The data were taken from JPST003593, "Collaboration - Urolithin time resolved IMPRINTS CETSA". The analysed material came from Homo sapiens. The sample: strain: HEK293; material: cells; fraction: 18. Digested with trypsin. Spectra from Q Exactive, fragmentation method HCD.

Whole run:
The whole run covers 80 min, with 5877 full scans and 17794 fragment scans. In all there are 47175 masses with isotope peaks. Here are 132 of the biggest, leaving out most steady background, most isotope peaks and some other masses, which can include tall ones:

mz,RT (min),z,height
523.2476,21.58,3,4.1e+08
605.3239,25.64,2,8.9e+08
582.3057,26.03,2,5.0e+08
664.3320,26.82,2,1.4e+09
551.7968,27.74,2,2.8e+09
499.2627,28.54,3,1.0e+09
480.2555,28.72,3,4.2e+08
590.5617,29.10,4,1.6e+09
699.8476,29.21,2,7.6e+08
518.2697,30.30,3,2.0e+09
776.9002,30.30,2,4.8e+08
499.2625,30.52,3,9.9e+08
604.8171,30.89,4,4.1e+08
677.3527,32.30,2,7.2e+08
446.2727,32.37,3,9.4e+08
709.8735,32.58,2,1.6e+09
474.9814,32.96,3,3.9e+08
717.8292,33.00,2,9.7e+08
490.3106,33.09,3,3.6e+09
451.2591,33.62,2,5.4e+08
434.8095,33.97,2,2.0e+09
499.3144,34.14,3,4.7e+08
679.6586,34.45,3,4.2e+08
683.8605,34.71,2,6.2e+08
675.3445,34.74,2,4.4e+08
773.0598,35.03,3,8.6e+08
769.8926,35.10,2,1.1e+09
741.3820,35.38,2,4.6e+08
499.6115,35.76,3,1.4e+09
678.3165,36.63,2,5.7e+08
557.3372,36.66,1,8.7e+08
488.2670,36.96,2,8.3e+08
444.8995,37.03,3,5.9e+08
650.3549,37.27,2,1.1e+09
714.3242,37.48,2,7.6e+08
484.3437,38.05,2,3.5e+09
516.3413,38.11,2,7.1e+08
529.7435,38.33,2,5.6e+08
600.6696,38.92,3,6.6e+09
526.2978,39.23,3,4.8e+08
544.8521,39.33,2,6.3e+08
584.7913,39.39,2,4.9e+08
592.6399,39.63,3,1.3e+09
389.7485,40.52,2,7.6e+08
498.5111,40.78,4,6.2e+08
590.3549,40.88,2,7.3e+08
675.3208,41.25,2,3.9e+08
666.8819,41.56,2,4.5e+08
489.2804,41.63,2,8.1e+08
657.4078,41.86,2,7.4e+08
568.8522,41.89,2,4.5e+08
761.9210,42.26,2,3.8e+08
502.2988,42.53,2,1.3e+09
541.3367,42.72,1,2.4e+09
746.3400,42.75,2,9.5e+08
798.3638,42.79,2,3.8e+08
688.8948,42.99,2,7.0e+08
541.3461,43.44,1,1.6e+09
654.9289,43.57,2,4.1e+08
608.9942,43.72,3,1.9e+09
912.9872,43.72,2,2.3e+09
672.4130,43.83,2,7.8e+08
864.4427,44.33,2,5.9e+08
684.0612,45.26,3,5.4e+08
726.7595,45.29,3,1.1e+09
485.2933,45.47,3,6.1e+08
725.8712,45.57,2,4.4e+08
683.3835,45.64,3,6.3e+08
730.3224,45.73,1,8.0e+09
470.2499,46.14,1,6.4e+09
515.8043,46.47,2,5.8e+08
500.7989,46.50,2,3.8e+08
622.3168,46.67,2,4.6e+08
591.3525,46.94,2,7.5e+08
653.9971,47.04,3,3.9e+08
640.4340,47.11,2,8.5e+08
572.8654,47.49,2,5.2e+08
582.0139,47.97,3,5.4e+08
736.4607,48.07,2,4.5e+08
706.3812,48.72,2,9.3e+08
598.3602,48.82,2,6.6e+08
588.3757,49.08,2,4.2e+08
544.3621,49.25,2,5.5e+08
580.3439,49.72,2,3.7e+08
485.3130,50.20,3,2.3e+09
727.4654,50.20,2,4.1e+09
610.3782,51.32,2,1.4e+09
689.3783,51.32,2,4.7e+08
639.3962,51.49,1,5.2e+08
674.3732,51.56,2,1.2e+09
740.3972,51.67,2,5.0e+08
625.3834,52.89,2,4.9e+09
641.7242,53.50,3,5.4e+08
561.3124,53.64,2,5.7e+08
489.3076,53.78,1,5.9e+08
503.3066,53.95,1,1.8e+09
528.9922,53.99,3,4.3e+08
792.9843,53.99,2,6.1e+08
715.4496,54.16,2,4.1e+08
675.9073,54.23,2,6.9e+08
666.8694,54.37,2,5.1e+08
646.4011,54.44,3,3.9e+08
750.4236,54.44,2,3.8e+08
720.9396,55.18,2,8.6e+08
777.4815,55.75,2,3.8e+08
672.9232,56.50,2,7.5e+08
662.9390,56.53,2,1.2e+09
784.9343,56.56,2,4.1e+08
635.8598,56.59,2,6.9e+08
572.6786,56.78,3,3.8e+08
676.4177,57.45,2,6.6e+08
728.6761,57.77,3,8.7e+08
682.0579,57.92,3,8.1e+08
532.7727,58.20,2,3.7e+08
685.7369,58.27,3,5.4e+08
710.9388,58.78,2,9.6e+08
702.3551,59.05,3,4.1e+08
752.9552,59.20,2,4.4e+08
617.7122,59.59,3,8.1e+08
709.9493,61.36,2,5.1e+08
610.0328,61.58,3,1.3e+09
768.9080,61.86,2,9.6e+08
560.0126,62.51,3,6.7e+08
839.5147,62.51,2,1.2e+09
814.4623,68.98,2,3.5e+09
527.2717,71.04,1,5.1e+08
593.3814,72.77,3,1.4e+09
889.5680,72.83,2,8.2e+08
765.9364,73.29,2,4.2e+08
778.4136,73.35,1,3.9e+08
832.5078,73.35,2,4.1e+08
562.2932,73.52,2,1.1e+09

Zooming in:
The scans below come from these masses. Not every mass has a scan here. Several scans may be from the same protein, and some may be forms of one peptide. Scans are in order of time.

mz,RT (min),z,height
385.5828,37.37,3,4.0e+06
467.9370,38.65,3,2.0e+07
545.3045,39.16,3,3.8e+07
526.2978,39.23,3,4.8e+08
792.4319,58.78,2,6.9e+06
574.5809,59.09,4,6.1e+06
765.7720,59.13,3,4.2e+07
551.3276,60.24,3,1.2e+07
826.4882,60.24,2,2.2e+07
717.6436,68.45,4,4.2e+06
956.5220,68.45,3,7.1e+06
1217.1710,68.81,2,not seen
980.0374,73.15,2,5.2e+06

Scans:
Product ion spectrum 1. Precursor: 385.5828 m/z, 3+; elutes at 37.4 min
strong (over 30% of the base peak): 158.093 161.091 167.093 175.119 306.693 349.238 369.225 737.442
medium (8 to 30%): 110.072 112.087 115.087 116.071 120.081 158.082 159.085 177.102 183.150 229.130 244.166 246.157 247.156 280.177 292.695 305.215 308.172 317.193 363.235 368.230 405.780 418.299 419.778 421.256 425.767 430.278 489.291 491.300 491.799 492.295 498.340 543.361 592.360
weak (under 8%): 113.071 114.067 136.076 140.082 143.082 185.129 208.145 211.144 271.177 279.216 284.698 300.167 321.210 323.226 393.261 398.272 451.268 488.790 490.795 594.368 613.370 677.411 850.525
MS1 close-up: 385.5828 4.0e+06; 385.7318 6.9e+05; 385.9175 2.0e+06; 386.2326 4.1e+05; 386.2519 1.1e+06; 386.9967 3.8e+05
Peak annotations: 175.119 (y1); 246.157 (y2); 317.193 (y3); 430.278 (y4); 543.361 (y5); 737.442 (y6); 369.225 (y6^2); 418.299 (b1); 306.693 (b2^2); 363.235 (b3^2); 419.778 (b4^2); 158.093 (y1-17); 229.130 (y2-17); 300.167 (y3-17); 594.368 (b2-18); 115.087 (internal AA-28); 143.082 (internal AA); 185.129 (internal LA); 280.177 (internal H[Carbamidomethyl]L-28); 308.172 (internal H[Carbamidomethyl]L); 421.256 (internal H[Carbamidomethyl]LL); 492.295 (internal H[Carbamidomethyl]LLA); 110.072 (H immonium); 112.087 (R-17 immonium); 305.215 (tag ion)
Peptide call: [TMTpro]-IH[Carbamidomethyl]LLAAR
Match confidence: 0.90
Protein: Extended synaptotagmin-1 (ESYT1, Q9BSJ8)

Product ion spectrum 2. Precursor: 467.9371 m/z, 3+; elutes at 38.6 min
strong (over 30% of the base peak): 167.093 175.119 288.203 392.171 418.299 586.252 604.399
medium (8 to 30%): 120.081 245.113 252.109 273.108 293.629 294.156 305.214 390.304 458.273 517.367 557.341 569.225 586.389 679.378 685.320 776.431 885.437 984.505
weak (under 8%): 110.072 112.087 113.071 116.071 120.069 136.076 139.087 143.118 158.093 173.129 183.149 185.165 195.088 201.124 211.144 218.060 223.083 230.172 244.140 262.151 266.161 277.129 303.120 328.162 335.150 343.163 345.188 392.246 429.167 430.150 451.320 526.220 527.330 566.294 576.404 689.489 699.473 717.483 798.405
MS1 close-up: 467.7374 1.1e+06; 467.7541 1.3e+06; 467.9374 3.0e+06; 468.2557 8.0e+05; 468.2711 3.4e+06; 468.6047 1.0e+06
Peak annotations: 175.119 (y1); 335.150 (y2); 392.171 (y3); 586.252 (y4); 293.629 (y4^2); 685.320 (y5); 343.163 (y5^2); 798.405 (y6); 885.437 (y7); 984.505 (y8); 418.299 (b1); 517.367 (b2); 604.399 (b3); 717.483 (b4); 158.093 (y1-17); 569.225 (y4-17); 586.389 (b3-18); 699.473 (b4-18); 390.304 (a1); 576.404 (a3); 689.489 (a4); 173.129 (internal SI-28); 201.124 (internal SI); 218.060 (internal GC[Carbamidomethyl]); 252.109 (internal H[Carbamidomethyl]G); 266.161 (internal VH[Carbamidomethyl]-28); 294.156 (internal VH[Carbamidomethyl]); 110.072 (H immonium); 112.087 (R-17 immonium); 305.214 (tag ion)
Peptide call: [TMTpro]-LVSIVH[Carbamidomethyl]GC[Carbamidomethyl]R
Match confidence: 0.90
Protein: Extended synaptotagmin-1 (ESYT1, Q9BSJ8)

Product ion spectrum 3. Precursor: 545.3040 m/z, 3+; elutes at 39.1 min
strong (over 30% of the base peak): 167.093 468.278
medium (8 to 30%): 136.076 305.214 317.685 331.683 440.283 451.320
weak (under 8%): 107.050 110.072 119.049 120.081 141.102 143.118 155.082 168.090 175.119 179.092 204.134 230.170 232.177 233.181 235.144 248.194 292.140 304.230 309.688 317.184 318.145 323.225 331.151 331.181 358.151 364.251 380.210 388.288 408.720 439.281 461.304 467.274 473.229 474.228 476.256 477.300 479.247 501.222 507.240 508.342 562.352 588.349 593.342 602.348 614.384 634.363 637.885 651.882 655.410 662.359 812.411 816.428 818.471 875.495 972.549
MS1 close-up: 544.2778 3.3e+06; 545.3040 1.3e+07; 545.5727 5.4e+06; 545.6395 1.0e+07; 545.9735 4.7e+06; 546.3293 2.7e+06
Peak annotations: 451.320 (y1); 508.342 (y2); 655.410 (y3); 818.471 (y4); 875.495 (y5); 972.549 (y6); 468.278 (b1); 662.359 (b2); 331.683 (b2^2); 380.210 (b3^2); 816.428 (b4); 408.720 (b4^2); 440.283 (a1); 634.363 (a2); 155.082 (internal PG); 292.140 (internal H[Carbamidomethyl]P); 318.145 (internal PGY); 110.072 (H immonium); 120.081 (F immonium); 136.076 (Y immonium); 305.214 (tag ion)
Peptide call: [TMTpro]-YH[Carbamidomethyl]PGYFGK[TMTpro]
Match confidence: 0.90
Protein: Large ribosomal subunit protein uL15 (RPL27A, P46776)

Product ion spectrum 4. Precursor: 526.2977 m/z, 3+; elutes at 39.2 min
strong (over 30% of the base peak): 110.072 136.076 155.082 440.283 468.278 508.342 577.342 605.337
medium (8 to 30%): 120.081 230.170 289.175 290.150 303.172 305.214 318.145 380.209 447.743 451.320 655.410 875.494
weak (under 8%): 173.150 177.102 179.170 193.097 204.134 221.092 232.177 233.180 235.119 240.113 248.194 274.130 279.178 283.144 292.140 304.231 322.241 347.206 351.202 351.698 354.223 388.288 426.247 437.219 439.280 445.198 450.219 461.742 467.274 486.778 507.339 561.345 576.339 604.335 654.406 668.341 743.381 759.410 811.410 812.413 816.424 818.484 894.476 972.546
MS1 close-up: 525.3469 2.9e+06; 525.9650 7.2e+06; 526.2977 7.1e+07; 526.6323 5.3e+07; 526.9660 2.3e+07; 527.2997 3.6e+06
Against scan 3, this peptide measures about 57.02 Da lighter. The peaks in common include scan 3's b1, y1, y2, y3, y5 and y6. Shifted by that mass, divided by the ion's charge: scan 3's b2 to 605.337, b2^2 to 303.172, b3^2 to 351.698, b4 to 759.410, b4^2 to 380.209.
Peak annotations: 451.320 (y1); 508.342 (y2); 655.410 (y3); 875.494 (y5); 972.546 (y6); 486.778 (y6^2); 468.278 (b1); 605.337 (b2); 303.172 (b2^2); 351.698 (b3^2); 759.410 (b4); 380.209 (b4^2); 461.742 (b5^2); 440.283 (a1); 577.342 (a2); 155.082 (internal PG); 193.097 (internal GY-28); 221.092 (internal GY); 235.119 (internal HP); 292.140 (internal HPG); 318.145 (internal PGY); 110.072 (H immonium); 120.081 (F immonium); 136.076 (Y immonium); 305.214 (tag ion)
Peptide call: [TMTpro]-YHPGYFGK[TMTpro]
Match confidence: 0.99
Protein: Large ribosomal subunit protein uL15 (RPL27A, P46776)

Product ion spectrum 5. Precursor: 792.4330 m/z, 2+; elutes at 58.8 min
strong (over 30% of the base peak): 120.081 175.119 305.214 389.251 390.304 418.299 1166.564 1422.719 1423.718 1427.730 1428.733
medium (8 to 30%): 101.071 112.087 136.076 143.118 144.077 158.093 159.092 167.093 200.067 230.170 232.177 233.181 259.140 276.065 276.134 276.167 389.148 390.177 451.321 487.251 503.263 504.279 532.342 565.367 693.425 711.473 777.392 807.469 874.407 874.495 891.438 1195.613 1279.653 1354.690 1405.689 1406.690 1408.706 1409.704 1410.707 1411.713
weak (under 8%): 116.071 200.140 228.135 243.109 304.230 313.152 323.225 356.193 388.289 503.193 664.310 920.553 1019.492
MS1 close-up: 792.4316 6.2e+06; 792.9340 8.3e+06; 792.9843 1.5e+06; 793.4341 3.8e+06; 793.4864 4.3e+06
Peak annotations: 175.119 (y1); 276.167 (y2); 389.251 (y3); 504.279 (y4); 664.310 (y5); 777.392 (y6); 891.438 (y7); 1019.492 (y8); 1166.564 (y9); 418.299 (b1); 565.367 (b2); 693.425 (b3); 807.469 (b4); 920.553 (b5); 1195.613 (b7); 158.093 (y1-17); 259.140 (y2-17); 487.251 (y4-17); 874.407 (y7-17); 390.304 (a1); 200.140 (internal NL-28); 228.135 (internal NL); 243.109 (internal QN); 276.065 (internal C[Carbamidomethyl]D); 276.134 (internal FQ); 356.193 (internal QNL); 389.148 (internal LC[Carbamidomethyl]D); 390.177 (internal FQN); 503.193 (internal NLC[Carbamidomethyl]D); 503.263 (internal FQNL); 101.071 (Q immonium); 112.087 (R-17 immonium); 120.081 (F immonium); 305.214 (tag ion)
Peptide call: [TMTpro]-IFQNLC[Carbamidomethyl]DITR
Match confidence: 0.99
Protein: Fanconi anemia group I protein (FANCI, Q9NVI1)

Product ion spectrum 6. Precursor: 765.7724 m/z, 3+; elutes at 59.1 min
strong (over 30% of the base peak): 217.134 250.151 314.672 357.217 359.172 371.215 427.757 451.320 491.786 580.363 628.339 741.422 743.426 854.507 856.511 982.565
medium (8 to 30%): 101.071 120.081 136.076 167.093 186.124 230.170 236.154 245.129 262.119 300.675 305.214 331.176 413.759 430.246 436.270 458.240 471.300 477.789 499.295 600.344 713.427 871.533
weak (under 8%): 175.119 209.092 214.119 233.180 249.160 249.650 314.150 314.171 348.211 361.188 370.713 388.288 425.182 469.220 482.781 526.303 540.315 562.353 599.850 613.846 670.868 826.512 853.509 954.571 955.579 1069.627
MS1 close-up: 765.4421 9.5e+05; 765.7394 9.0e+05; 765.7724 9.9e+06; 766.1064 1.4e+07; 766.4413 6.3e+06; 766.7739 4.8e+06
Peak annotations: 451.320 (y1); 580.363 (y2); 743.426 (y3); 856.511 (y4); 955.579 (y5); 1069.627 (y6); 499.295 (b1); 250.151 (b1^2); 628.339 (b2); 314.672 (b2^2); 741.422 (b3); 371.215 (b3^2); 854.507 (b4); 427.757 (b4^2); 982.565 (b5); 491.786 (b5^2); 540.315 (b6^2); 613.846 (b7^2); 670.868 (b8^2); 562.353 (y2-18); 599.850 (y7-18^2); 482.781 (b5-18^2); 471.300 (a1); 600.344 (a2); 713.427 (a3); 826.512 (a4); 954.571 (a5); 186.124 (internal NV-28); 214.119 (internal NV); 217.134 (internal PF-28); 245.129 (internal PF); 262.119 (internal FN); 359.172 (internal PFN); 361.188 (internal FNV); 458.240 (internal PFNV); 101.071 (Q immonium); 120.081 (F immonium); 136.076 (Y immonium); 305.214 (tag ion)
Peptide call: [TMTpro]-H[Carbamidomethyl]ELLQPFNVLYEK[TMTpro]
Match confidence: 0.90
Protein: Proliferation-associated protein 2G4 (PA2G4, Q9UQ80)

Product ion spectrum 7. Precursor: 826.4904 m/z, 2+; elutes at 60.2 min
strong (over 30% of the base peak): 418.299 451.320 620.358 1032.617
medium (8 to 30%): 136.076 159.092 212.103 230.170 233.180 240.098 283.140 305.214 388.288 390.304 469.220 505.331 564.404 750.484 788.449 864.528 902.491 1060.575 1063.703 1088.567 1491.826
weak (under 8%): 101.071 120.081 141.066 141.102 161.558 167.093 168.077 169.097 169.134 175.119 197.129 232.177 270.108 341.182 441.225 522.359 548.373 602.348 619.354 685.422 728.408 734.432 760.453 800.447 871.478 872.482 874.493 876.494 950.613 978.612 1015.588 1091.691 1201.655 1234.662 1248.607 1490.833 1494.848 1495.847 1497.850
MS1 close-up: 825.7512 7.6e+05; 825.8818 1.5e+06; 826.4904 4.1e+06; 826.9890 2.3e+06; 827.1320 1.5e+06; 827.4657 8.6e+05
Peak annotations: 451.320 (y1); 564.404 (y2); 750.484 (y3); 864.528 (y4); 1032.617 (y6); 418.299 (b1); 505.331 (b2); 620.358 (b3); 788.449 (b5); 902.491 (b6); 1088.567 (b7); 1201.655 (b8); 1015.588 (y6-17); 602.348 (b3-18); 390.304 (a1); 760.453 (a5); 874.493 (a6); 1060.575 (a7); 141.102 (internal PA-28); 169.097 (internal PA); 283.140 (internal PAN); 469.220 (internal PANW); 159.092 (W immonium); 305.214 (tag ion)
Peptide call: [TMTpro]-LSDPANWLK[TMTpro]
Match confidence: 0.99
Protein: Cadherin-2 (CDH2, P19022)

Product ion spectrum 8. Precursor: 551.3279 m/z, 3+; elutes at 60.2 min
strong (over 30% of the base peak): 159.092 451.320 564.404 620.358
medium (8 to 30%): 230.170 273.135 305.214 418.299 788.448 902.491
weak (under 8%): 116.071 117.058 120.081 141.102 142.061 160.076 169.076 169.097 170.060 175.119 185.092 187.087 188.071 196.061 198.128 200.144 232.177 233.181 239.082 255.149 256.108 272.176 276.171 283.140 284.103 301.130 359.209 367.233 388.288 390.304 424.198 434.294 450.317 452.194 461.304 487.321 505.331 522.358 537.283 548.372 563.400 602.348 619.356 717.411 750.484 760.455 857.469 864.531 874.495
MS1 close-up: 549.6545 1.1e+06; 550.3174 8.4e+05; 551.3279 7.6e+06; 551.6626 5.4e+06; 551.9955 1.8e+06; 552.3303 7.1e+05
The same neutral mass as scan 7, at another charge and at about the same time. Recurring here: that scan's b2, b3, b5, b6, y1, y2, y3 and y4.
Peak annotations: 451.320 (y1); 564.404 (y2); 750.484 (y3); 864.531 (y4); 418.299 (b1); 505.331 (b2); 620.358 (b3); 717.411 (b4); 788.448 (b5); 902.491 (b6); 434.294 (y1-17); 367.233 (y3-17^2); 487.321 (b2-18); 602.348 (b3-18); 390.304 (a1); 760.455 (a5); 874.495 (a6); 141.102 (internal PA-28); 169.097 (internal PA); 273.135 (internal NW-28); 283.140 (internal PAN); 301.130 (internal NW); 159.092 (W immonium); 305.214 (tag ion)
Peptide call: [TMTpro]-LSDPANWLK[TMTpro]
Match confidence: 0.99
Protein: Cadherin-2 (CDH2, P19022)

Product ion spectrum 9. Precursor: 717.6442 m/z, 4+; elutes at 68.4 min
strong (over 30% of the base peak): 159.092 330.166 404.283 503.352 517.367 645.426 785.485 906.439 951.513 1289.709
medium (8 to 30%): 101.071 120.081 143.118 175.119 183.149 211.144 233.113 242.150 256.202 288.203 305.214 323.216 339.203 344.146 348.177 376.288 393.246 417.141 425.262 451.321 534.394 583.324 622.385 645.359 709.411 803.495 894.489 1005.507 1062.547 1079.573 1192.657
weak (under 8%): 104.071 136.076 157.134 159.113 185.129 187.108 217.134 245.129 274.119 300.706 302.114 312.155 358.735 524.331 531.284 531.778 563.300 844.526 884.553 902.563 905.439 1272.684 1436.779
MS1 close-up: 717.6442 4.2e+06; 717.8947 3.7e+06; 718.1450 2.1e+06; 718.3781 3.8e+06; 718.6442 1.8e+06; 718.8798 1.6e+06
Peak annotations: 175.119 (y1); 288.203 (y2); 425.262 (y3); 524.331 (y4); 709.411 (y6); 894.489 (y8); 951.513 (y9); 1079.573 (y10); 1192.657 (y11); 1289.709 (y12); 645.359 (y12^2); 1436.779 (y13); 404.283 (b1); 517.367 (b2); 645.426 (b3); 803.495 (b5); 902.563 (b6); 1062.547 (y10-17); 531.778 (y10-17^2); 1272.684 (y12-17); 785.485 (b5-18); 884.553 (b6-18); 376.288 (a1); 159.113 (internal SV-28); 183.149 (internal PL-28); 187.108 (internal SV); 211.144 (internal PL); 217.134 (internal FP-28); 242.150 (internal LQ); 245.129 (internal FP); 274.119 (internal DW-28); 302.114 (internal DW); 339.203 (internal PLQ); 344.146 (internal LDD); 417.141 (internal DDW); 101.071 (Q immonium); 120.081 (F immonium); 159.092 (W immonium); 305.214 (tag ion)
Peptide call: [TMTpro]-VLQASVLDDWFPLQGGQGQVHLR
Match confidence: 0.99
Protein: Extended synaptotagmin-1 (ESYT1, Q9BSJ8)

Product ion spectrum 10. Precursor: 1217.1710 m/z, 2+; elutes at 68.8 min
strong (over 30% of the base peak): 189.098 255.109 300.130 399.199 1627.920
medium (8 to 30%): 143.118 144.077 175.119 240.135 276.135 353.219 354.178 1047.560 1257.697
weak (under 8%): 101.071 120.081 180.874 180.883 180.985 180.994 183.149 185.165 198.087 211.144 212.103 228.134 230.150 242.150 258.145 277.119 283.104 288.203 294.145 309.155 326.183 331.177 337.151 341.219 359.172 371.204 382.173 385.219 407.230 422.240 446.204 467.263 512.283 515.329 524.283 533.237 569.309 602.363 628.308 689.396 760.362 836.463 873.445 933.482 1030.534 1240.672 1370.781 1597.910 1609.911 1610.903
Peak annotations: 175.119 (y1); 288.203 (y2); 515.329 (y4); 602.363 (y5); 689.396 (y6); 836.463 (y7); 1047.560 (y9); 524.283 (y9^2); 1257.697 (y11); 1370.781 (y12); 385.219 (y3-17); 933.482 (y8-17); 1030.534 (y9-17); 1240.672 (y11-17); 120.081 (F immonium)
Peptide call: [TMTpro]-GEESRISLPLPNFSSLNLR
Match confidence: 0.90
Protein: Vimentin (VIM, P08670)

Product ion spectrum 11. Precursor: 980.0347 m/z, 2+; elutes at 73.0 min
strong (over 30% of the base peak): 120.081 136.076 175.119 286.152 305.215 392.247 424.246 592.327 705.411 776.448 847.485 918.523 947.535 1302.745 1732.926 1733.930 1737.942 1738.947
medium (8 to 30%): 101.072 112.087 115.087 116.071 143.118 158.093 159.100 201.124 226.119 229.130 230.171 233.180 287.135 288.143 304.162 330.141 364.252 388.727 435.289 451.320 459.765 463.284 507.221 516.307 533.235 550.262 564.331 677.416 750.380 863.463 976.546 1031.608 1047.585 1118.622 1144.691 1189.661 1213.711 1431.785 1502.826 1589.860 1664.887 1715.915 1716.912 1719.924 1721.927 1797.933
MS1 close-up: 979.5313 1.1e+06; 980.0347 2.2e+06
Peak annotations: 175.119 (y1); 304.162 (y2); 392.247 (b1); 463.284 (b2); 592.327 (b3); 705.411 (b4); 776.448 (b5); 847.485 (b6); 918.523 (b7); 1031.608 (b8); 1144.691 (b9); 158.093 (y1-17); 286.152 (y2-18); 287.135 (y2-17); 550.262 (y4-64); 750.380 (y6-64); 863.463 (y7-64); 976.546 (y8-64); 1047.585 (y9-64); 1118.622 (y10-64); 1189.661 (y11-64); 1302.745 (y12-64); 1431.785 (y13-64); 1502.826 (y14-64); 1213.711 (b10-18); 364.252 (a1); 435.289 (a2); 564.331 (a3); 677.416 (a4); 947.535 (prec-64^2); 112.087 (R-17 immonium); 136.076 (Y immonium); 305.215 (tag ion)
Peptide call: [TMTpro]-SAELAAALLSIYM[Oxidation]ER as its M+1 isotope
Match confidence: 0.99
Protein: Extended synaptotagmin-1 (ESYT1, Q9BSJ8)

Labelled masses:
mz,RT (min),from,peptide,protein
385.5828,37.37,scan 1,[TMTpro]-IH[Carbamidomethyl]LLAAR,ESYT1
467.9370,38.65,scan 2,[TMTpro]-LVSIVH[Carbamidomethyl]GC[Carbamidomethyl]R,ESYT1
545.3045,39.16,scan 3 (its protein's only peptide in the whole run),[TMTpro]-YH[Carbamidomethyl]PGYFGK[TMTpro],RPL27A (rests on one peptide)
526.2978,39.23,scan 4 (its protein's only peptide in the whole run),[TMTpro]-YHPGYFGK[TMTpro],RPL27A (rests on one peptide)
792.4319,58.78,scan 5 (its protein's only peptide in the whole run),[TMTpro]-IFQNLC[Carbamidomethyl]DITR,FANCI (rests on one peptide)
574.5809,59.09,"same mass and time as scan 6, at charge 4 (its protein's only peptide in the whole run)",[TMTpro]-H[Carbamidomethyl]ELLQPFNVLYEK[TMTpro],PA2G4 (rests on one peptide)
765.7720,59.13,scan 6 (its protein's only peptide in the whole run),[TMTpro]-H[Carbamidomethyl]ELLQPFNVLYEK[TMTpro],PA2G4 (rests on one peptide)
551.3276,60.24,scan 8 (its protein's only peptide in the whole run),[TMTpro]-LSDPANWLK[TMTpro],CDH2 (rests on one peptide)
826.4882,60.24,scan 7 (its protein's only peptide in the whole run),[TMTpro]-LSDPANWLK[TMTpro],CDH2 (rests on one peptide)
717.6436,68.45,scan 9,[TMTpro]-VLQASVLDDWFPLQGGQGQVHLR,ESYT1
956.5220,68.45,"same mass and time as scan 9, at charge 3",[TMTpro]-VLQASVLDDWFPLQGGQGQVHLR,ESYT1
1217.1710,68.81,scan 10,[TMTpro]-GEESRISLPLPNFSSLNLR,VIM
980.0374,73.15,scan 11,[TMTpro]-SAELAAALLSIYM[Oxidation]ER as its M+1 isotope,ESYT1

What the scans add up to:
- Scans 1, 2, 9 and 11: 4 peptides of Extended synaptotagmin-1 (ESYT1, Q9BSJ8). These scans cover residues 333-339, 423-445, 792-806 and 988-996 of its 1104 residues.